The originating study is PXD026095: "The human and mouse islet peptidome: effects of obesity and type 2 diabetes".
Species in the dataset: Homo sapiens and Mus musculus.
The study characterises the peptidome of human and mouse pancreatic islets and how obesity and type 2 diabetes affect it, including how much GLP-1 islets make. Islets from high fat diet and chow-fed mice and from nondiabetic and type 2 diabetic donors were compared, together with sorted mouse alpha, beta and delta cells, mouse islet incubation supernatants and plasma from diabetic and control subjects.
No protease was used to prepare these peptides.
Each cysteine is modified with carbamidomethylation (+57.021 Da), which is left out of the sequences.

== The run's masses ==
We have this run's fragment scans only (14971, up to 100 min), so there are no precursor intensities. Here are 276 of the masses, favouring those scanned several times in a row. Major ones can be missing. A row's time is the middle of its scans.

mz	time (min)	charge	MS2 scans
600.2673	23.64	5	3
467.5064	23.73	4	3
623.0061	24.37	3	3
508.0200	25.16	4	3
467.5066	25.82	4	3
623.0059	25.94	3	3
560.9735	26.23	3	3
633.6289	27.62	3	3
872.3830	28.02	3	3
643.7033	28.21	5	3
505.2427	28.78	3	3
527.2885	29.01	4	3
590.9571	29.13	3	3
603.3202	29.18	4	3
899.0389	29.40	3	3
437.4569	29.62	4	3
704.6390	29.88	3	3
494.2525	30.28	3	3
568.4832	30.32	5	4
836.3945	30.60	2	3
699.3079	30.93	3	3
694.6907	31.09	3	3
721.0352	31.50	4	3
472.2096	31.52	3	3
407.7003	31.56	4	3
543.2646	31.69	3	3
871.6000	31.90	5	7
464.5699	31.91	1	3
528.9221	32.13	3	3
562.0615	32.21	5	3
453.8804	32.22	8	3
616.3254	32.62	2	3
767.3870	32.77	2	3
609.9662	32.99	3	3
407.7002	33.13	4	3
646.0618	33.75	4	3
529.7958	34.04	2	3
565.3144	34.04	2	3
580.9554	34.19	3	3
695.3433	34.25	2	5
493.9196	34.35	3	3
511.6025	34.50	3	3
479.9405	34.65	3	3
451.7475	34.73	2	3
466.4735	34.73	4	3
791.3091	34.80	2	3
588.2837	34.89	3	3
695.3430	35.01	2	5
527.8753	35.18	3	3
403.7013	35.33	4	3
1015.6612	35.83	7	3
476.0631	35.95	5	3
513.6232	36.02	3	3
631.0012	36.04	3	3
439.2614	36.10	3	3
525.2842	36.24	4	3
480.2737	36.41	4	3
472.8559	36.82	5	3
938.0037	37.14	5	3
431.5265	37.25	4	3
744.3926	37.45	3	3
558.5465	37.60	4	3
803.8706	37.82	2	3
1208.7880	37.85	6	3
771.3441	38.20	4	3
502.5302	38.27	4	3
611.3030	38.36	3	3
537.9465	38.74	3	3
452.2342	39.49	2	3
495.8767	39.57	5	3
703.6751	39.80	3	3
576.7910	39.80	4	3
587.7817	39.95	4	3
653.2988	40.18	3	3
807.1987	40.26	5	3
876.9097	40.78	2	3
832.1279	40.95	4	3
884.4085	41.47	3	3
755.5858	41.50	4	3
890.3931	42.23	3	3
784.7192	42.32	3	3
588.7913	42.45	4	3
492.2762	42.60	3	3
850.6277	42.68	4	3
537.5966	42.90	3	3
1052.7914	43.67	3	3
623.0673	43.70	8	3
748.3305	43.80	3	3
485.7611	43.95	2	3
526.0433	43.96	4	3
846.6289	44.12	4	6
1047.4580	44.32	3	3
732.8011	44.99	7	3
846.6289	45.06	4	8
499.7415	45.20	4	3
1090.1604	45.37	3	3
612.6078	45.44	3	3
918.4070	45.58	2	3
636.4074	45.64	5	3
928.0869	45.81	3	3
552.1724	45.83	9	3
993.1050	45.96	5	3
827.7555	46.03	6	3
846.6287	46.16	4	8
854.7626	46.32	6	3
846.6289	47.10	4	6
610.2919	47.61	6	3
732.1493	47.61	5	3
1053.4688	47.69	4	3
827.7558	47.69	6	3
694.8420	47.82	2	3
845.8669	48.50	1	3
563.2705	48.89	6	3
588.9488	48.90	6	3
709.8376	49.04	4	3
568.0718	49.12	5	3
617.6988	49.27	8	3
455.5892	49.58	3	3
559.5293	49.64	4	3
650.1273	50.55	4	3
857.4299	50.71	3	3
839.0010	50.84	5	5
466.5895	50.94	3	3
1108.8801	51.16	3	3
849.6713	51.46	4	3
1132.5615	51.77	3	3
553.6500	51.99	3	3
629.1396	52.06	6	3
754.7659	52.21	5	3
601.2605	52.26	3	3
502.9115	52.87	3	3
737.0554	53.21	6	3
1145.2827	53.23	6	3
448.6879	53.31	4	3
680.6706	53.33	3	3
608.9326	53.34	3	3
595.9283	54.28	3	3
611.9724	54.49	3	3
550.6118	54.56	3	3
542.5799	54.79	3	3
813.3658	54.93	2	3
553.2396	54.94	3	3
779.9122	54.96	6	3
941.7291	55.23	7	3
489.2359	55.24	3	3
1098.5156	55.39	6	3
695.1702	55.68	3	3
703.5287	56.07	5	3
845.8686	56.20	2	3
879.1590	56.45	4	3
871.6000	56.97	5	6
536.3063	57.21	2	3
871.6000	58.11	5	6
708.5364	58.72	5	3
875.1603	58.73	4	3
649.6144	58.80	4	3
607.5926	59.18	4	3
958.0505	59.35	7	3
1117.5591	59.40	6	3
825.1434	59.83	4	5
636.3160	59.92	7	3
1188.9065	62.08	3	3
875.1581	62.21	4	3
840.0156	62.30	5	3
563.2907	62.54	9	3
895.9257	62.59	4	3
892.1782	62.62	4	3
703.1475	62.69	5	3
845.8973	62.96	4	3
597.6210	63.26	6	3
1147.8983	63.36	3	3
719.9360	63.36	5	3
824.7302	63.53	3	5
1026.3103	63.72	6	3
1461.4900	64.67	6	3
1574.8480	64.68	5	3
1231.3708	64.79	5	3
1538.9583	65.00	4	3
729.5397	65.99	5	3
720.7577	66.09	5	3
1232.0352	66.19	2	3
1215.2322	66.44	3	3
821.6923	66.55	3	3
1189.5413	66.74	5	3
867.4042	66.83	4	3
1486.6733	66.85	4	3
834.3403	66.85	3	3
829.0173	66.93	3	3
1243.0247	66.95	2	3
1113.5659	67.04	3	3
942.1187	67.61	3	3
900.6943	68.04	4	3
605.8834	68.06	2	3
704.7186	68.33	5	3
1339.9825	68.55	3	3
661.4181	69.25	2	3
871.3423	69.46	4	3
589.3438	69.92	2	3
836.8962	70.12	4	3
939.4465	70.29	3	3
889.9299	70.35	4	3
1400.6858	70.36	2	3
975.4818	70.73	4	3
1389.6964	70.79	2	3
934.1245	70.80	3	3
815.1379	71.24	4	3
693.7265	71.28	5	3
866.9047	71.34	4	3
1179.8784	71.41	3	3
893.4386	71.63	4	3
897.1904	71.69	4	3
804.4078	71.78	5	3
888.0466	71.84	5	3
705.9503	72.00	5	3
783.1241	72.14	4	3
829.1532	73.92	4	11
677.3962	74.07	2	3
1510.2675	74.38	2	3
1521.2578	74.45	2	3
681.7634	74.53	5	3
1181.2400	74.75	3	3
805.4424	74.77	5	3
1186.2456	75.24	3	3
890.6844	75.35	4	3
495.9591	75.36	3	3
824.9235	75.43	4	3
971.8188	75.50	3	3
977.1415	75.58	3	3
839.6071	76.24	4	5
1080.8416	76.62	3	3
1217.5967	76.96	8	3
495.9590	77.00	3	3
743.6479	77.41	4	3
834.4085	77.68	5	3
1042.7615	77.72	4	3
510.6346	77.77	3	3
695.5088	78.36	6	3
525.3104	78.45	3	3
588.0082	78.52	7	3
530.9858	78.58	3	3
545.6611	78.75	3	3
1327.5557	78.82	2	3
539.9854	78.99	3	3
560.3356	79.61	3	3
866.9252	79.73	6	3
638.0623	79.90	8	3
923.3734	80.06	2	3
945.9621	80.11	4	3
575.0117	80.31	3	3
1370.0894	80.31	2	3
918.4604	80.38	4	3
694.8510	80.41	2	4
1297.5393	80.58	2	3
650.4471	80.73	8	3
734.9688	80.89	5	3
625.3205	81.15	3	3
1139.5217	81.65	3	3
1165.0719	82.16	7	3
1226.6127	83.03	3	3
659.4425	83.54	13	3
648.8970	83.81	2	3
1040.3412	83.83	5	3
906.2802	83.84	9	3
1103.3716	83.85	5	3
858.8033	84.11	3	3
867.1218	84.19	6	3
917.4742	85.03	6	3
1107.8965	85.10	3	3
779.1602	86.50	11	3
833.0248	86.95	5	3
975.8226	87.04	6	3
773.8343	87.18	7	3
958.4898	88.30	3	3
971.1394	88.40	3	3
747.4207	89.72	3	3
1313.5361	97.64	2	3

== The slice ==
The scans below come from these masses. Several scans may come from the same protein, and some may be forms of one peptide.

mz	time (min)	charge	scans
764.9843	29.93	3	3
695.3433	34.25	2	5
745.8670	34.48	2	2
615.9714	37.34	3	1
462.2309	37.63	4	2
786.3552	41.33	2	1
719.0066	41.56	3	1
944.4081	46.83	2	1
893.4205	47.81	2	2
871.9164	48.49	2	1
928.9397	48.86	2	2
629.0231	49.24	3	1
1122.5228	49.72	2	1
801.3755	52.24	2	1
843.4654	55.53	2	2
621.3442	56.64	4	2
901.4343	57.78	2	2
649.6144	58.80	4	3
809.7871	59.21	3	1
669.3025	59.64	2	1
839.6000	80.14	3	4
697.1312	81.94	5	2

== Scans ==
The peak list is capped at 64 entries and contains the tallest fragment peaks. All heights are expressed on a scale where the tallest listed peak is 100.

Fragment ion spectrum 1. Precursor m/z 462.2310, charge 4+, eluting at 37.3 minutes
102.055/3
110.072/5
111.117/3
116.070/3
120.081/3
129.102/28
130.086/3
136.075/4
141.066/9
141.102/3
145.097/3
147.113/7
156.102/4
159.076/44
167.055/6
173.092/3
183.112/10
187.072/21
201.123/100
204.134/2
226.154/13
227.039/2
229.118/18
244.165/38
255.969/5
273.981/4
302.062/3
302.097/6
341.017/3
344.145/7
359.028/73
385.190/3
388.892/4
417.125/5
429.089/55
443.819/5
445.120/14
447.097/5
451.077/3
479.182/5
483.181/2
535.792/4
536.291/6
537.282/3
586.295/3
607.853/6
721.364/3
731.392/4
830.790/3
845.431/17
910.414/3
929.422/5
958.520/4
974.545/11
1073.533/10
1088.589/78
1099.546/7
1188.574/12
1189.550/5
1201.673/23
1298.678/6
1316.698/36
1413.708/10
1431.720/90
Possible sequences:
1. DLDADDINSRVEMKPK | very strong
From: Aquaporin-1 (AQP1, P29972, Homo sapiens)
Peak annotations:
ion	m/z
E immonium	102.055
y1-H2O	129.102
y1-NH3	130.086
y1	147.113
int(DA-CO)	159.076
int(DA)	187.072
a2	201.123
y2-H2O	226.154
b2	229.118
y2	244.165
int(DAD)	302.097
b3	344.145
int(DADD)	417.125
y9-H2O++	535.792
y8	974.545
y9	1088.589
y10	1201.673
y11-H2O	1298.678
y11	1316.698
y12-H2O	1413.708
y12	1431.720

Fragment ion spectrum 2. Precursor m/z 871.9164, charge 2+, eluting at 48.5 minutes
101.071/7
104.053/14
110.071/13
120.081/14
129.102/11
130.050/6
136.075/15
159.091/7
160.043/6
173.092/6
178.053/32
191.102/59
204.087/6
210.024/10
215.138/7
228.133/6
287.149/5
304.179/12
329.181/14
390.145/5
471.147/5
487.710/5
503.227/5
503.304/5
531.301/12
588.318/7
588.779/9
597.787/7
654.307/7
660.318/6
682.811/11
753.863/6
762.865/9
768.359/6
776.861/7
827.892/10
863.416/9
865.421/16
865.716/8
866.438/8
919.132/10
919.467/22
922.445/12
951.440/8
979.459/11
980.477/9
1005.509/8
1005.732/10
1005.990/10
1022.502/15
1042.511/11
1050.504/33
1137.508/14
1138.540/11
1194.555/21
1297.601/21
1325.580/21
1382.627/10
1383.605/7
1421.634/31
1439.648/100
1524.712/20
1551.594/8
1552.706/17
Possible sequences:
1. FRGGLGGGYGGASGMGGITA | very strong
From: Keratin, type II cytoskeletal 8 (KRT8, P05787, Homo sapiens) (or a close relative)
Peak annotations:
ion	m/z
M immonium	104.053
F immonium	120.081
Y immonium	136.075
y2-H2O	173.092
y2	191.102
int(IT)	215.138
int(GGL)	228.133
b2-NH3	287.149
b2	304.179
int(GGIT)	329.181
a5	503.304
b5	531.301
b6	588.318
b14-H2O++	588.779
b14++	597.787
b15-H2O++	654.307
b16-H2O++	682.811
b18-NH3++	768.359
b18++	776.861
precursor-NH3++	863.416
b9	865.421
b10	922.445
b11	979.459
a12	1022.502
b12	1050.504
y14-H2O	1137.508
b14	1194.555
a15	1297.601
b15	1325.580
b16	1382.627
b17-H2O	1421.634
b17	1439.648
b18	1552.706

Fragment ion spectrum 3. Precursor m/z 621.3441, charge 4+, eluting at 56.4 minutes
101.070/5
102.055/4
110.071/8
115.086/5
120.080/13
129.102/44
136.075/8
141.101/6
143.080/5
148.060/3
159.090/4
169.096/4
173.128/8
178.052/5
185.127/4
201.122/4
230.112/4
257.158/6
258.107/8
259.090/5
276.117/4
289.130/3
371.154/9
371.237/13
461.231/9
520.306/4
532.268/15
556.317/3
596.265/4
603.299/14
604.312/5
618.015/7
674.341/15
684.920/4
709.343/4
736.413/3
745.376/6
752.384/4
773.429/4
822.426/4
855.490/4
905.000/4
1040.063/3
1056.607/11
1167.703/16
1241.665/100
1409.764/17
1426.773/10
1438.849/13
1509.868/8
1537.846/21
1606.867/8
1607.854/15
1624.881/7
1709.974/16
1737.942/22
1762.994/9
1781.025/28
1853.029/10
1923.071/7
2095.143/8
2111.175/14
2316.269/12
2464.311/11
Possible sequences:
1. APSDPRLRQFLQKSLAAAAGKQE | very strong
From: Somatostatin (SST, P61278, Homo sapiens)
Peak annotations:
ion	m/z
Q immonium	101.070
E immonium	102.055
F immonium	120.080
a2	141.101
y1	148.060
b2	169.096
int(AGK)	257.158
y2-H2O	258.107
y2-NH3	259.090
y2	276.117
b4	371.154
y4	461.231
y5	532.268
y6	603.299
y7	674.341
b21+++	736.413
y8	745.376
b16++	905.000
b20++	1040.063
y19++	1056.607
precursor++	1241.665
b12	1409.764
b13	1537.846
b14-H2O	1606.867
b14-NH3	1607.854
b14	1624.881
a15	1709.974
b15	1737.942
y19-NH3	2095.143

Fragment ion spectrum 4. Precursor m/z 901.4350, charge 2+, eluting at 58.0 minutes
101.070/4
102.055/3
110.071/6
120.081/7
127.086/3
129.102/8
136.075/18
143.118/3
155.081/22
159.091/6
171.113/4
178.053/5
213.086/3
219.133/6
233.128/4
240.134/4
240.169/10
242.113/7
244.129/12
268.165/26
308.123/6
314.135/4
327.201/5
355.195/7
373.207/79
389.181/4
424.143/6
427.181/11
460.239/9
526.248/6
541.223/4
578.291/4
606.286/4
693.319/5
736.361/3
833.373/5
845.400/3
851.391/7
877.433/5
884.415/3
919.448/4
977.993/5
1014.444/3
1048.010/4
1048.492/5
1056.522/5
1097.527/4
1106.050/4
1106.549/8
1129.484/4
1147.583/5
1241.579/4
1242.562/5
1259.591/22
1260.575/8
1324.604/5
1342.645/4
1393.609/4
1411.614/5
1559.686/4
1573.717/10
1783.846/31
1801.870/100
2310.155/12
Possible sequences:
1. SGYAGGLSSAYGGLTSPGLS | strong
From: Keratin, type II cytoskeletal 8 (KRT8, P05787, Homo sapiens) (or a close relative)
Peak annotations:
ion	m/z
Y immonium	136.075
y2	219.133
int(SPG)	242.113
int(PGL)	268.165
b3	308.123
y4-H2O	355.195
y4	373.207
y5	460.239
a7	578.291
b7	606.286
b8	693.319
b10-H2O	833.373
b10	851.391
b11	1014.444
b14	1241.579
b15-H2O	1324.604

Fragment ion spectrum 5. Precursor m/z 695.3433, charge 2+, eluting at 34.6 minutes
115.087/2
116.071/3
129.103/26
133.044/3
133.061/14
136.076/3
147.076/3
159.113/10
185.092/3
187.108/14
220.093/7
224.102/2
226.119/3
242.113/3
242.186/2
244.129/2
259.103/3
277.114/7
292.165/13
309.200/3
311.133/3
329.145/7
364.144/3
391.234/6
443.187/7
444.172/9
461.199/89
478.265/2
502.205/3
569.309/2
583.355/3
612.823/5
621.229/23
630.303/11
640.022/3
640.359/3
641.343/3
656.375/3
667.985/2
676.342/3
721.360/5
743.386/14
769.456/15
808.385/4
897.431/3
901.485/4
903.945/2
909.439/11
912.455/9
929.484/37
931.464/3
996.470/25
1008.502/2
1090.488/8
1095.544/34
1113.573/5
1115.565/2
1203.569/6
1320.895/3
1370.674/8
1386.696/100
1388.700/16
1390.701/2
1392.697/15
Possible sequences:
1. SVLKNNLCPSGSN | very strong
From: CD81 antigen (CD81, P60033, Homo sapiens)
Peak annotations:
ion	m/z
C(cam) immonium	133.044
y1	133.061
a2	159.113
int(PS)	185.092
b2	187.108
y2	220.093
int(PSG-H2O)	224.102
int(PSG)	242.113
int(LK)	242.186
y3-H2O	259.103
y3	277.114
int(PSGS)	329.145
y4	364.144
y5-H2O	443.187
y5-NH3	444.172
y5	461.199
int(NNLC)	502.205
y6	621.229
b6	656.375
b7	769.456
b8-NH3	912.455
b8	929.484
y10	1090.488
b10	1113.573
y11	1203.569

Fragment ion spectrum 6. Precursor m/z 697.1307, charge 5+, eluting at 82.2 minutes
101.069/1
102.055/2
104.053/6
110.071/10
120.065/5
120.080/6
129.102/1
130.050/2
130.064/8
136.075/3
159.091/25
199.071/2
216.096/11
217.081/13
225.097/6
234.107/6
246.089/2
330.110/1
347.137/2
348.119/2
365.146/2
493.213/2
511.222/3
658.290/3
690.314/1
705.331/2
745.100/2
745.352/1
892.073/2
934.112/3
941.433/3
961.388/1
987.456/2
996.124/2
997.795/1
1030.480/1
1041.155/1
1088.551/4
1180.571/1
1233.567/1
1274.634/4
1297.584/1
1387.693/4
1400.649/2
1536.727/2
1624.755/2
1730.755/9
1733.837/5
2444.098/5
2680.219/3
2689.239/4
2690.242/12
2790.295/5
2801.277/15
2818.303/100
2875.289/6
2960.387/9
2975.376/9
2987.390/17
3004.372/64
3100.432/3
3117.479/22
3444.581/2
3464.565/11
Possible sequences: no peptide assigned

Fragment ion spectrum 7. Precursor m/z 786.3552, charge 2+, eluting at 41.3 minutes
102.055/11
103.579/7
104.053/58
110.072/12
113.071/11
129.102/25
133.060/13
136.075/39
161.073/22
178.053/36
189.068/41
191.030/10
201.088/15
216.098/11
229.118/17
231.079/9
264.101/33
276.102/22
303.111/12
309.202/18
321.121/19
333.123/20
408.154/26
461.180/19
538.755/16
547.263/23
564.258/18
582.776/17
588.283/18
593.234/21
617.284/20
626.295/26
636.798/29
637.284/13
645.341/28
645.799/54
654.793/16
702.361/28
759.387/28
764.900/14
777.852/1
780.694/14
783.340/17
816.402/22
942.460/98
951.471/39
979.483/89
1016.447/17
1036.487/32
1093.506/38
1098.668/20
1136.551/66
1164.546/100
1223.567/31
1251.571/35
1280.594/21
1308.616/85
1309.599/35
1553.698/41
Possible sequences:
1. NFRGGLGGGYGGASGMGG | very strong
From: Keratin, type II cytoskeletal 8 (KRT8, P05787, Homo sapiens) (or a close relative)
Peak annotations:
ion	m/z
M immonium	104.053
y2	133.060
Y immonium	136.075
int(GM-CO)	161.073
int(GM)	189.068
int(GAS)	216.098
y3	264.101
int(SGM)	276.102
y4-H2O	303.111
y4	321.121
int(SGMG)	333.123
y5	408.154
y6-H2O	461.180
b12-NH3++	538.755
b12++	547.263
b13++	582.776
y8	593.234
b14-H2O++	617.284
b14++	626.295
b6	645.341
b15-H2O++	645.799
b7	702.361
b8	759.387
precursor-NH3++	777.852
b9	816.402
a10	951.471
b10	979.483
b11	1036.487
b12	1093.506
a13	1136.551
b13	1164.546
b14	1251.571
b15	1308.616

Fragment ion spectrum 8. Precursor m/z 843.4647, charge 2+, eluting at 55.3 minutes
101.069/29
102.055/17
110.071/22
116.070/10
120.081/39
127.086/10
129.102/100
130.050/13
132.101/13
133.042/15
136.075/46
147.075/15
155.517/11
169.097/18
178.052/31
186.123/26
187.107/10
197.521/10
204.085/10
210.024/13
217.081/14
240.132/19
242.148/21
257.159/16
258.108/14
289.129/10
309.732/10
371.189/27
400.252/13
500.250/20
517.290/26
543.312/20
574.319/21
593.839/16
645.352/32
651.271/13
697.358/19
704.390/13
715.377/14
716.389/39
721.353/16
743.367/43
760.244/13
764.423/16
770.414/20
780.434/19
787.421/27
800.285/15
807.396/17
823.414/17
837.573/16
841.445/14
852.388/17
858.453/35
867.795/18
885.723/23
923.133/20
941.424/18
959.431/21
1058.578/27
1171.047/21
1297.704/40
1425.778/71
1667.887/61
Possible sequences:
1. [-17.0265]-QFLQKSLAAAAGKQEL | very strong
From: Somatostatin (SST, P61278, Homo sapiens)
Peak annotations:
ion	m/z
Q immonium	101.069
E immonium	102.055
F immonium	120.081
y1	132.101
int(AGK)	257.159
y3-H2O	371.189
int(KSLA)	400.252
b4	500.250
y4	517.290
y5	574.319
y12++	593.839
y6	645.352
b6-H2O	697.358
b14-H2O++	704.390
b6	715.377
y7	716.389
y8-NH3	770.414
y8	787.421
y9-NH3	841.445
y9	858.453
y11	1058.578
b13	1297.704
b14	1425.778

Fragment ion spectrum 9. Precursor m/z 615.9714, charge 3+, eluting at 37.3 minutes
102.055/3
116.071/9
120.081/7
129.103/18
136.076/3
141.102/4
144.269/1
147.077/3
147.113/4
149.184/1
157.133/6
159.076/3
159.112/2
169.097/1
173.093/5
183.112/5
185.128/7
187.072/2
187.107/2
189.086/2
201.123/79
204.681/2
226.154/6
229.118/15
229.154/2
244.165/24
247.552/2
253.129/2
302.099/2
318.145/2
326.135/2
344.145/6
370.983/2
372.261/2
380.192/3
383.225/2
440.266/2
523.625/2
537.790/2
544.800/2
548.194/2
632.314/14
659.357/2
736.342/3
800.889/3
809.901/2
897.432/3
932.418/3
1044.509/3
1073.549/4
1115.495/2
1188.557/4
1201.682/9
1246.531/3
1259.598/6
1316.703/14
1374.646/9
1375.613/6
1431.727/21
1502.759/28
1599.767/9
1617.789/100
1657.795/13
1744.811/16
The same neutral mass as scan 1, at another charge and at about the same time. Recurring here: that scan's b2, b3, y1, y2, y10, y11 and y12.
Possible sequences:
1. DLDADDINSRVEMKPK | very strong
From: Aquaporin-1 (AQP1, P29972, Homo sapiens)
Peak annotations:
ion	m/z
E immonium	102.055
y1-H2O	129.103
y1	147.113
int(DA-CO)	159.076
int(DA)	187.072
a2	201.123
y2-H2O	226.154
b2	229.118
y2	244.165
int(DAD)	302.099
b3-H2O	326.135
b3	344.145
y3	372.261
y9++	544.800
y14-NH3++	800.889
b10	1115.495
y10	1201.682
y11	1316.703
y12	1431.727
y13	1502.759
y14-H2O	1599.767
y14	1617.789

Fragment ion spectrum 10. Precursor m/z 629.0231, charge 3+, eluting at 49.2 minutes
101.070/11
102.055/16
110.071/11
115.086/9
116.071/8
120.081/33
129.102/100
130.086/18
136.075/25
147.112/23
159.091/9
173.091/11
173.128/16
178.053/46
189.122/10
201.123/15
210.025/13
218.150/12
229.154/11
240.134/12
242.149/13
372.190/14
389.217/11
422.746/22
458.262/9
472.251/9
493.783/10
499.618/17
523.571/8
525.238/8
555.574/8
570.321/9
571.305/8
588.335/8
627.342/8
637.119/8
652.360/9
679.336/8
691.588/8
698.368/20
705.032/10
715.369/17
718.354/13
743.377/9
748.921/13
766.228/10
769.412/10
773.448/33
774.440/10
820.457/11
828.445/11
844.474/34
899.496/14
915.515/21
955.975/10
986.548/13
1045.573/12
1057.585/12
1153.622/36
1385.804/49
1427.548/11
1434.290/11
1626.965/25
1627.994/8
Relative to scan 8, the neutral mass is about 199.13 Da heavier. Recurring here: scan 8's b6. Shifted by that mass: scan 8's y5 to 773.448 (y7 here), y6 to 844.474 (y8 here), y7 to 915.515 (y9 here), y8 to 986.548 (y10 here), y9 to 1057.585 (y11 here).
Possible sequences:
1. [-17.0265]-QFLQKSLAAAAGKQELAK | very strong
From: Somatostatin (SST, P61278, Homo sapiens)
Peak annotations:
ion	m/z
Q immonium	101.070
E immonium	102.055
F immonium	120.081
y1-H2O	129.102
y1-NH3	130.086
y1	147.112
y2-NH3	201.123
y2	218.150
int(LQ)	242.149
b3	372.190
int(FLQ)	389.217
y8++	422.746
y9++	458.262
y10++	493.783
y5-H2O	570.321
y5-NH3	571.305
y5	588.335
b6	715.369
y15-NH3++	748.921
b15-NH3++	769.412
y7	773.448
y8	844.474
b8	899.496
y9	915.515
y10	986.548
y11	1057.585
y14	1385.804
y16	1626.965

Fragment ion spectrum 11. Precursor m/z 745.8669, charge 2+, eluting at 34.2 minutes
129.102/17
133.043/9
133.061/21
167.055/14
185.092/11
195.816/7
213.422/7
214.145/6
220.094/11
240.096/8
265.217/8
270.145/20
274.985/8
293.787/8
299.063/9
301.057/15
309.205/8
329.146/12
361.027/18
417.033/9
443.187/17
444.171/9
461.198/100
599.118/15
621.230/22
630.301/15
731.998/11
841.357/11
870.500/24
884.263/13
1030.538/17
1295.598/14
Compared with scan 5, the neutral mass is about 101.05 Da heavier. Shared peaks include scan 5's y1, y2, y5 and y6. Moved by the same mass: that scan's b7 to 870.500 (b8 here), b8 to 1030.538 (b9 here).
Possible sequences:
1. TSVLKNNLCPSGSN | strong
From: CD81 antigen (CD81, P60033, Homo sapiens)
Peak annotations:
ion	m/z
C(cam) immonium	133.043
y1	133.061
int(PS)	185.092
y2	220.094
b3-H2O	270.145
int(PSGS)	329.146
y5-H2O	443.187
y5-NH3	444.171
y5	461.198
y6	621.230
b8	870.500
b9	1030.538

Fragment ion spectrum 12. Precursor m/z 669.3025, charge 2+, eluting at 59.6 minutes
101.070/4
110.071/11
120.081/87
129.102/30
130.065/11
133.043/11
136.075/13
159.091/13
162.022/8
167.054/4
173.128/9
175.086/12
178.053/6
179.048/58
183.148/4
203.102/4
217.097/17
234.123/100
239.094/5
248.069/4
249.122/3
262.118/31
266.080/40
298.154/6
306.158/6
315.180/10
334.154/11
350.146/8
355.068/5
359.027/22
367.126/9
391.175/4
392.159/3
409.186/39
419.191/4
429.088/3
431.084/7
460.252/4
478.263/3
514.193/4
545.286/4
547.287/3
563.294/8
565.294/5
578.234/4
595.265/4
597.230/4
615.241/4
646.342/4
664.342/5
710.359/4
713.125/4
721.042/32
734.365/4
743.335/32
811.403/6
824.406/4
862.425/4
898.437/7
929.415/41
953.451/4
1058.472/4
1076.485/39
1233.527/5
Possible sequences:
1. NFFWKTFTSC | very strong
From: Somatostatin (SST, P61278, Homo sapiens)
Peak annotations:
ion	m/z
F immonium	120.081
C(cam) immonium	133.043
W immonium	159.091
y1	179.048
a2	234.123
y2-H2O	248.069
int(TF)	249.122
b2	262.118
y2	266.080
int(FW-CO)	306.158
int(WK)	315.180
int(FW)	334.154
y3	367.126
b3-H2O	391.175
b3-NH3	392.159
b3	409.186
int(KTFT)	478.263
y4	514.193
int(FWKT)	563.294
b4-NH3	578.234
b4	595.265
y5-H2O	597.230
y5	615.241
y6	743.335
b6	824.406
y7	929.415
y8-H2O	1058.472
y8	1076.485

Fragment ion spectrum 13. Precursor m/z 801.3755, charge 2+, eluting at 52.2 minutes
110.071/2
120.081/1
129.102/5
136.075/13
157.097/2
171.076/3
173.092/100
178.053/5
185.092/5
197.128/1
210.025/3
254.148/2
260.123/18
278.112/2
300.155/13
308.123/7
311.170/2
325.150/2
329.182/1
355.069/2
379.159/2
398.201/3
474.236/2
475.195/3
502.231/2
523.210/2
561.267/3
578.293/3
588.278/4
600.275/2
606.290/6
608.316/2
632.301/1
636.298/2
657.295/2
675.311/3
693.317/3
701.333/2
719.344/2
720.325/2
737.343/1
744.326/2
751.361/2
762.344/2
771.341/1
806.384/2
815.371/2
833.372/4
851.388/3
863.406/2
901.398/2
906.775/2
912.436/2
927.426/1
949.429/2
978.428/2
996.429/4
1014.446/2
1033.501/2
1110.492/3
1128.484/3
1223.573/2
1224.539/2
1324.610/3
Compared with scan 4, this peptide measures about 200.12 Da lighter. The peaks in common include that scan's b3, b7, b8, b10 and b11. Shifted by that mass: that scan's y4 to 173.092 (y2 here), y5 to 260.123 (y3 here).
Possible sequences:
1. SGYAGGLSSAYGGLTSPG | very strong
From: Keratin, type II cytoskeletal 8 (KRT8, P05787, Homo sapiens) (or a close relative)
Peak annotations:
ion	m/z
Y immonium	136.075
int(SP-CO)	157.097
y2	173.092
int(SP)	185.092
y3	260.123
int(YGG)	278.112
b3	308.123
int(GGLT)	329.182
b4	379.159
b6-H2O	475.195
a7	578.293
b7-H2O	588.278
b7	606.290
b8-H2O	675.311
b8	693.317
y8	751.361
b9-H2O	762.344
b10-H2O	833.372
b10	851.388
b11-H2O	996.429
b11	1014.446
b13-H2O	1110.492
b13	1128.484
y14	1223.573
b15-H2O	1324.610

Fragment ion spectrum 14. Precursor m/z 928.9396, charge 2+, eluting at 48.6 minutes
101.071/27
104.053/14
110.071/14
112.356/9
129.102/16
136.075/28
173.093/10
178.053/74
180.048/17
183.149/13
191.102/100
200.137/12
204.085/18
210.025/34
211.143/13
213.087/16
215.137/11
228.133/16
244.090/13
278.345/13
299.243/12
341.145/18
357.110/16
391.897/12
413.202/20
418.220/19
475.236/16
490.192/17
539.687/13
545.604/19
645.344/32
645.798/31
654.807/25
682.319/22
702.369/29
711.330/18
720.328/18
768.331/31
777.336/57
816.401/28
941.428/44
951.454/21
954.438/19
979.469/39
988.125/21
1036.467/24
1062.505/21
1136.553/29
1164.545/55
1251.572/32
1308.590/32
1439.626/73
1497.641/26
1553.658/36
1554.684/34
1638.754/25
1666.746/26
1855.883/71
Relative to scan 2, this peptide measures about 114.05 Da heavier. Shared peaks include scan 2's y2. Shifted by that mass: scan 2's b2 to 418.220 (b3 here), b5 to 645.344 (b6 here), b6 to 702.369 (b7 here), b9 to 979.469 (b10 here), b12 to 1164.545 (b13 here).
Possible sequences:
1. NFRGGLGGGYGGASGMGGITA | very strong
From: Keratin, type II cytoskeletal 8 (KRT8, P05787, Homo sapiens) (or a close relative)
Peak annotations:
ion	m/z
M immonium	104.053
Y immonium	136.075
y2-H2O	173.093
y2	191.102
int(IT)	215.137
int(GGL)	228.133
b3	418.220
b4	475.236
b6	645.344
b15-H2O++	645.798
b15++	654.807
b7	702.369
b16-H2O++	711.330
b16++	720.328
b18-H2O++	768.331
b18++	777.336
b9	816.401
b10	979.469
b11	1036.467
a13	1136.553
b13	1164.545
b14	1251.572
b15	1308.590
b16	1439.626
b18	1553.658
b19	1666.746

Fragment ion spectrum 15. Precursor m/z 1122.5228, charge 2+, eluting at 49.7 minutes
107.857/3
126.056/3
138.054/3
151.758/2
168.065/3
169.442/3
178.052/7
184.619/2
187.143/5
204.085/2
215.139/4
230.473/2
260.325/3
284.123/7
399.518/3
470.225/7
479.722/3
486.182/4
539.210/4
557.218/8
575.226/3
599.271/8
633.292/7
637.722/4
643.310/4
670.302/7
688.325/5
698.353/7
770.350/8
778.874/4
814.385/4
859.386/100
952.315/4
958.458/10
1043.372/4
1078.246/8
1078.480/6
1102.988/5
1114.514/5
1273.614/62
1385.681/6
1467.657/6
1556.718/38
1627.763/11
Possible sequences:
1. TIDSAEAPADPFAVPEGRSQDA | strong
From: Type-1 angiotensin II receptor-associated protein (AGTRAP, Q6RW13, Homo sapiens)
Peak annotations:
ion	m/z
a2	187.143
b2	215.139
int(PAD)	284.123
b5-H2O	470.225
b6-H2O	599.271
y6	633.292
b7-H2O	670.302
b7	688.325
y15-NH3++	770.350
y15++	778.874
y16++	814.385
y8	859.386
y9	958.458
y12	1273.614
y15	1556.718
y16	1627.763

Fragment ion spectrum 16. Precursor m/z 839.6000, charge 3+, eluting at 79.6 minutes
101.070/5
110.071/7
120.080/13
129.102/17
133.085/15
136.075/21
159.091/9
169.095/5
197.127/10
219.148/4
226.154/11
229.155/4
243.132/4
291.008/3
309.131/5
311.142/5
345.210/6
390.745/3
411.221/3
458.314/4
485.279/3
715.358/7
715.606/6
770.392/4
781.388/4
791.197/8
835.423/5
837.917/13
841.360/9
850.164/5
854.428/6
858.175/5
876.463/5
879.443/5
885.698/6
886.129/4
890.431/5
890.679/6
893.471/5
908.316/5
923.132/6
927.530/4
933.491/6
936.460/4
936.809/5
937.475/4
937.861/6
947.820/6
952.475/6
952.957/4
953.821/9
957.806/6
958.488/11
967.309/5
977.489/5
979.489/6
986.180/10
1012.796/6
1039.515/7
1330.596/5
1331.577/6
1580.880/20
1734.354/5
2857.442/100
Possible sequences: no peptide assigned

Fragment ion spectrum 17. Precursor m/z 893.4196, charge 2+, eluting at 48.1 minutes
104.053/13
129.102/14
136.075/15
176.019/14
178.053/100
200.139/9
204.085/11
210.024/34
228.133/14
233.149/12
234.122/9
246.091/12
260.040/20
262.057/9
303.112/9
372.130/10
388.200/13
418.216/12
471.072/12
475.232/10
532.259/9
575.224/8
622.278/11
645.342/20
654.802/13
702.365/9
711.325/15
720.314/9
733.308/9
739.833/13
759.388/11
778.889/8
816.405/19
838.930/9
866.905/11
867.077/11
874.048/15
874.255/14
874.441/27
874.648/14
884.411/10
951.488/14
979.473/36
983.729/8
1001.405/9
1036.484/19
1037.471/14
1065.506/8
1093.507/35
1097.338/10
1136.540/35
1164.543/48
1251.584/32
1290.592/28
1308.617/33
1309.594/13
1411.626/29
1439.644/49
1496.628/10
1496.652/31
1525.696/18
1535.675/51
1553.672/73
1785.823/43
Against scan 14, this peptide measures about 71.04 Da lighter. Shared peaks include that scan's b11, b13, b14, b15, b15++, b16, b16++ and b18.
Possible sequences:
1. NFRGGLGGGYGGASGMGGIT | very strong
From: Keratin, type II cytoskeletal 8 (KRT8, P05787, Homo sapiens) (or a close relative)
Peak annotations:
ion	m/z
M immonium	104.053
Y immonium	136.075
int(GGL)	228.133
y2	233.149
a2	234.122
int(GMG)	246.091
int(GMGG)	303.112
b3	418.216
b4	475.232
b5	532.259
y7	622.278
b6	645.342
b15++	654.802
b7	702.365
b16-H2O++	711.325
b16++	720.314
b17-H2O++	739.833
b8	759.388
b9	816.405
precursor-H2O++	884.411
b10	979.473
b11	1036.484
b12	1093.507
b13	1164.543
b14	1251.584
b15-H2O	1290.592
b15	1308.617
b16	1439.644
b17	1496.652
b18-H2O	1535.675
b18	1553.672
precursor	1785.823

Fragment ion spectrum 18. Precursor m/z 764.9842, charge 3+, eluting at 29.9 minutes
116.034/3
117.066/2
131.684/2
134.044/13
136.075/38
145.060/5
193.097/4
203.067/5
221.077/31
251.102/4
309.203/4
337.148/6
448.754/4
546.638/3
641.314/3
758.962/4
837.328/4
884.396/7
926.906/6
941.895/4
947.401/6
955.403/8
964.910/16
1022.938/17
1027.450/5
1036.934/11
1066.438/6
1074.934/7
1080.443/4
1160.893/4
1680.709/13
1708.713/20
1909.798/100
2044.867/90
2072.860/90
Possible sequences:
1. SGGYGGSRDYYSSRSQSGGYSD | strong
From: Cold-inducible RNA-binding protein (CIRBP, Q14011, Homo sapiens)
Peak annotations:
ion	m/z
y1-H2O	116.034
a2	117.066
y1	134.044
Y immonium	136.075
b2	145.060
y2-H2O	203.067
y2	221.077
int(YS)	251.102
b18++	926.906
b19++	955.403
y18++	964.910
b20++	1036.934
y20-NH3++	1066.438
y20++	1074.934
b21++	1080.443
b16	1708.713
b19	1909.798
a20	2044.867
b20	2072.860

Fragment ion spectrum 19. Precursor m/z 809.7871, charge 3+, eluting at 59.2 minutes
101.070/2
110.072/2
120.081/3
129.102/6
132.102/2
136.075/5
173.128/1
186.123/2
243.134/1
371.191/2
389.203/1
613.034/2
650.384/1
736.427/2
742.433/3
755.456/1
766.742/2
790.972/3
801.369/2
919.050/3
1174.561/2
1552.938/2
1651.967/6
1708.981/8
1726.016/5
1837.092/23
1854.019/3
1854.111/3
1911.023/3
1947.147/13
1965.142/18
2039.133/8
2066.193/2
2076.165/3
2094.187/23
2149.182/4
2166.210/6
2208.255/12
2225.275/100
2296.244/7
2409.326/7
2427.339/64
Possible sequences:
1. SDPRLRQFLQKSLAAAAGKQEL | weak
From: Somatostatin (SST, P61278, Homo sapiens), if the peptide is right
Peak annotations:
ion	m/z
Q immonium	101.070
F immonium	120.081
y1	132.102
y2-H2O	243.134
y3-H2O	371.191
y3	389.203
y20+++	742.433
b17	1854.019
b18	1911.023
b19	2039.133
b20-H2O	2149.182
y20-NH3	2208.255
y20	2225.275
b21	2296.244
precursor	2427.339

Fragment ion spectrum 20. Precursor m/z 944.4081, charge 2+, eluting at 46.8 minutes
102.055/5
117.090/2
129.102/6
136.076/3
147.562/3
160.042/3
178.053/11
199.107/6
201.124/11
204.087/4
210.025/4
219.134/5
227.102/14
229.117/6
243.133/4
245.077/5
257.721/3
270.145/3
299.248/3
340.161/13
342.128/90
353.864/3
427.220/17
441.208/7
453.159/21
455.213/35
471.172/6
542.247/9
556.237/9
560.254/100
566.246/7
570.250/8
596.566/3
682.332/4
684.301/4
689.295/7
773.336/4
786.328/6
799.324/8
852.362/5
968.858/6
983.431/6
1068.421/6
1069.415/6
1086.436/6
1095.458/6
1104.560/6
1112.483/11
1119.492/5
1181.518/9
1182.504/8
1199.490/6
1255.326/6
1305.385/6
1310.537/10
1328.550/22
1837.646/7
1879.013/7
Possible sequences:
1. SEPNQTENDALEPEDLS | strong
From: Somatostatin (SST, P61278, Homo sapiens)
Peak annotations:
ion	m/z
E immonium	102.055
y2-H2O	201.124
y2	219.134
int(PNQ)	340.161
int(PED)	342.128
int(PNQT)	441.208
int(PEDL)	455.213
int(EPED)	471.172
y5-H2O	542.247
b5	556.237
y5	560.254
int(PNQTE)	570.250
y6	689.295
b7	786.328
b10-H2O	1068.421
b10-NH3	1069.415
b10	1086.436
b11-H2O	1181.518
b11-NH3	1182.504
b12-H2O	1310.537
b12	1328.550

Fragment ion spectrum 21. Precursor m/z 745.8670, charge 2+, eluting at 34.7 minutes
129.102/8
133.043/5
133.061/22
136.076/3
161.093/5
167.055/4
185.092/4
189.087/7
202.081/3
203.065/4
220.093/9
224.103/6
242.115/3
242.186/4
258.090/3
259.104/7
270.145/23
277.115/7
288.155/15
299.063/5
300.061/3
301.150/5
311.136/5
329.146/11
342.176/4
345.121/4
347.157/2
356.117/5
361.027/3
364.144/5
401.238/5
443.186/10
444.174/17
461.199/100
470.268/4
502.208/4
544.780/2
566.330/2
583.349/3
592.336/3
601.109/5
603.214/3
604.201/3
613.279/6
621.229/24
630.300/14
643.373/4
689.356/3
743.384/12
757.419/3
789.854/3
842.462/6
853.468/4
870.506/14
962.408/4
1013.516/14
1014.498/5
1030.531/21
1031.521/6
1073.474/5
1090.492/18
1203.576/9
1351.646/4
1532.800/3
Same precursor as scan 11. Recurring here: that scan's b8, b9, y1, y2, y5 and y6.
Possible sequences:
1. TSVLKNNLCPSGSN | very strong
From: CD81 antigen (CD81, P60033, Homo sapiens)
Peak annotations:
ion	m/z
C(cam) immonium	133.043
y1	133.061
a2	161.093
int(PS)	185.092
b2	189.087
y2-H2O	202.081
y2-NH3	203.065
y2	220.093
int(PSG-H2O)	224.103
int(PSG)	242.115
int(LK)	242.186
int(CP)	258.090
y3-H2O	259.104
b3-H2O	270.145
y3	277.115
b3	288.155
int(PSGS)	329.146
int(NNL)	342.176
int(CPS)	345.121
y4	364.144
b4	401.238
y5-H2O	443.186
y5-NH3	444.174
y5	461.199
int(NNLC)	502.208
y6-H2O	603.214
y6-NH3	604.201
y6	621.229
b6	643.373
b7	757.419
b8-NH3	853.468
b8	870.506
y9	962.408
b9-NH3	1013.516
b9	1030.531
y10-NH3	1073.474
y10	1090.492
y11	1203.576

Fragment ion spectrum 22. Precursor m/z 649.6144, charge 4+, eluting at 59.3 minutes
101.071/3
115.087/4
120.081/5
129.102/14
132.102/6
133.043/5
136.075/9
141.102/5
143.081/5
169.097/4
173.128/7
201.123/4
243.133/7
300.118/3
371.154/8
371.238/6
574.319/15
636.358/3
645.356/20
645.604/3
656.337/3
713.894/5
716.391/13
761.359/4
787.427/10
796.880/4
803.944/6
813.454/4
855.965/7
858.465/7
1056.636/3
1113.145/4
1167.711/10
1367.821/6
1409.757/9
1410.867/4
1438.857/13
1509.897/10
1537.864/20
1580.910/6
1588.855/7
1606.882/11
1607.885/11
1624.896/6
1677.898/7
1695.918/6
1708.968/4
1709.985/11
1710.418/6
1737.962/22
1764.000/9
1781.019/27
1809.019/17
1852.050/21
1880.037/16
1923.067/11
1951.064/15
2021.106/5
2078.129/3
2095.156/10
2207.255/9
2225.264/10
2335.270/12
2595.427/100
Against scan 3, the neutral mass is about 113.08 Da heavier. The peaks in common include that scan's b2, b4, b12, b13, b14 and b15. Shifted by that mass: scan 3's y4 to 574.319 (y5 here), y5 to 645.356 (y6 here), y6 to 716.391 (y7 here), y7 to 787.427 (y8 here), y8 to 858.465 (y9 here).
Possible sequences:
1. APSDPRLRQFLQKSLAAAAGKQEL | very strong
From: Somatostatin (SST, P61278, Homo sapiens)
Peak annotations:
ion	m/z
Q immonium	101.071
int(AA-CO)	115.087
F immonium	120.081
y1	132.102
a2	141.102
int(AA)	143.081
b2	169.097
int(SL-CO)	173.128
int(SL)	201.123
y2-H2O	243.133
int(PSD)	300.118
b4	371.154
y5	574.319
y6	645.356
y7	716.391
y8	787.427
b14-H2O++	803.944
y9	858.465
y20++	1113.145
b12	1409.757
b13	1537.864
b14-H2O	1606.882
b14-NH3	1607.885
b14	1624.896
a15	1709.985
b15	1737.962
a16	1781.019
b16	1809.019
a17	1852.050
b17	1880.037
b18	1951.064
b21	2207.255
y20	2225.264
b22	2335.270
precursor	2595.427

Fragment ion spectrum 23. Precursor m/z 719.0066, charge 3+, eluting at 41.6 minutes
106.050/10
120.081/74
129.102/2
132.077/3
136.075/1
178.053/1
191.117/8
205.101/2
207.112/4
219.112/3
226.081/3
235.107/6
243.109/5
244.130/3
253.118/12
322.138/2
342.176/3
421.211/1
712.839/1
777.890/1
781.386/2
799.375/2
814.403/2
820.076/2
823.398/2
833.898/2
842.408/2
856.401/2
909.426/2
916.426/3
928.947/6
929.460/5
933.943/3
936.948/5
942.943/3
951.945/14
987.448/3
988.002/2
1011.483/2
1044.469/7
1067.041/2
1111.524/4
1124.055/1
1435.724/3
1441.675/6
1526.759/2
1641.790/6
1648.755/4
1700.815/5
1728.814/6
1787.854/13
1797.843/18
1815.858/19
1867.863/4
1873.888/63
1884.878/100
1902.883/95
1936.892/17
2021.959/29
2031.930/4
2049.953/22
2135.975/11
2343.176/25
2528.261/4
Possible sequences:
1. AFSSRSYTSGPGSRISSSSFS | very strong
From: Keratin, type II cytoskeletal 8 (KRT8, P05787, Homo sapiens) (or a close relative)
Peak annotations:
ion	m/z
y1	106.050
F immonium	120.081
Y immonium	136.075
a2	191.117
b2	219.112
y2-H2O	235.107
y2	253.118
y3-H2O	322.138
b15++	777.890
b7	799.375
b17-NH3++	856.401
y18-H2O++	916.426
b19-H2O++	942.943
b19++	951.945
b9	987.448
b10	1044.469
y11	1111.524
b14	1441.675
b16	1641.790
b17	1728.814
a18	1787.854
b18-H2O	1797.843
b18	1815.858
b19-H2O	1884.878
b19	1902.883
y19	1936.892
a20	2021.959
b20-H2O	2031.930
b20	2049.953

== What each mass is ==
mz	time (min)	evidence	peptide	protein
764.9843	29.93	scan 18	SGGYGGSRDYYSSRSQSGGYSD	CIRBP
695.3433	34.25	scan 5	SVLKNNLCPSGSN	CD81
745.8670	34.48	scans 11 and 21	TSVLKNNLCPSGSN	CD81
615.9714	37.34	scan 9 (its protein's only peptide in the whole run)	DLDADDINSRVEMKPK	AQP1 (rests on one peptide)
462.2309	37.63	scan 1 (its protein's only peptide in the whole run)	DLDADDINSRVEMKPK	AQP1 (rests on one peptide)
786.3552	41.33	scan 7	NFRGGLGGGYGGASGMGG	KRT8 (or a close relative)
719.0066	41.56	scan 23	AFSSRSYTSGPGSRISSSSFS	KRT8 (or a close relative)
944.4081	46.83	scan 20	SEPNQTENDALEPEDLS	SST
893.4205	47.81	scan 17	NFRGGLGGGYGGASGMGGIT	KRT8 (or a close relative)
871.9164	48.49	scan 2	FRGGLGGGYGGASGMGGITA	KRT8 (or a close relative)
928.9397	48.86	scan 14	NFRGGLGGGYGGASGMGGITA	KRT8 (or a close relative)
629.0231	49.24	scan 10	[-17.0265]-QFLQKSLAAAAGKQELAK	SST
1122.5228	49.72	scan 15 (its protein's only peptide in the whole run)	TIDSAEAPADPFAVPEGRSQDA	AGTRAP (rests on one peptide)
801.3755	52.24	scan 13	SGYAGGLSSAYGGLTSPG	KRT8 (or a close relative)
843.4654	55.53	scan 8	[-17.0265]-QFLQKSLAAAAGKQEL	SST
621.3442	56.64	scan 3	APSDPRLRQFLQKSLAAAAGKQE	SST
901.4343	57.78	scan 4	SGYAGGLSSAYGGLTSPGLS	KRT8 (or a close relative)
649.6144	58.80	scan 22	APSDPRLRQFLQKSLAAAAGKQEL	SST
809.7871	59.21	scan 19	SDPRLRQFLQKSLAAAAGKQEL (uncertain)	SST, if the peptide is right
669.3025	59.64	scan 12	NFFWKTFTSC	SST
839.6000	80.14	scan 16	unknown	-
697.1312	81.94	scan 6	unknown	-

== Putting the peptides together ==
- Scans 2, 4, 7, 13, 14, 17 and 23: 7 peptides of Keratin, type II cytoskeletal 8 (KRT8, P05787, Homo sapiens). These scans cover residues 19-39, 45-65 and 417-436 of its 483 residues.
- Scans 3, 8, 10, 12, 20 and 22: 6 peptides of Somatostatin (SST, P61278, Homo sapiens). These scans cover residues 25-50, 58-74 and 107-116 of its 116 residues. Scan 19 may belong here too.
- Scans 5, 11 and 21: 2 peptides of CD81 antigen (CD81, P60033, Homo sapiens). These scans cover residues 167-180 of its 236 residues.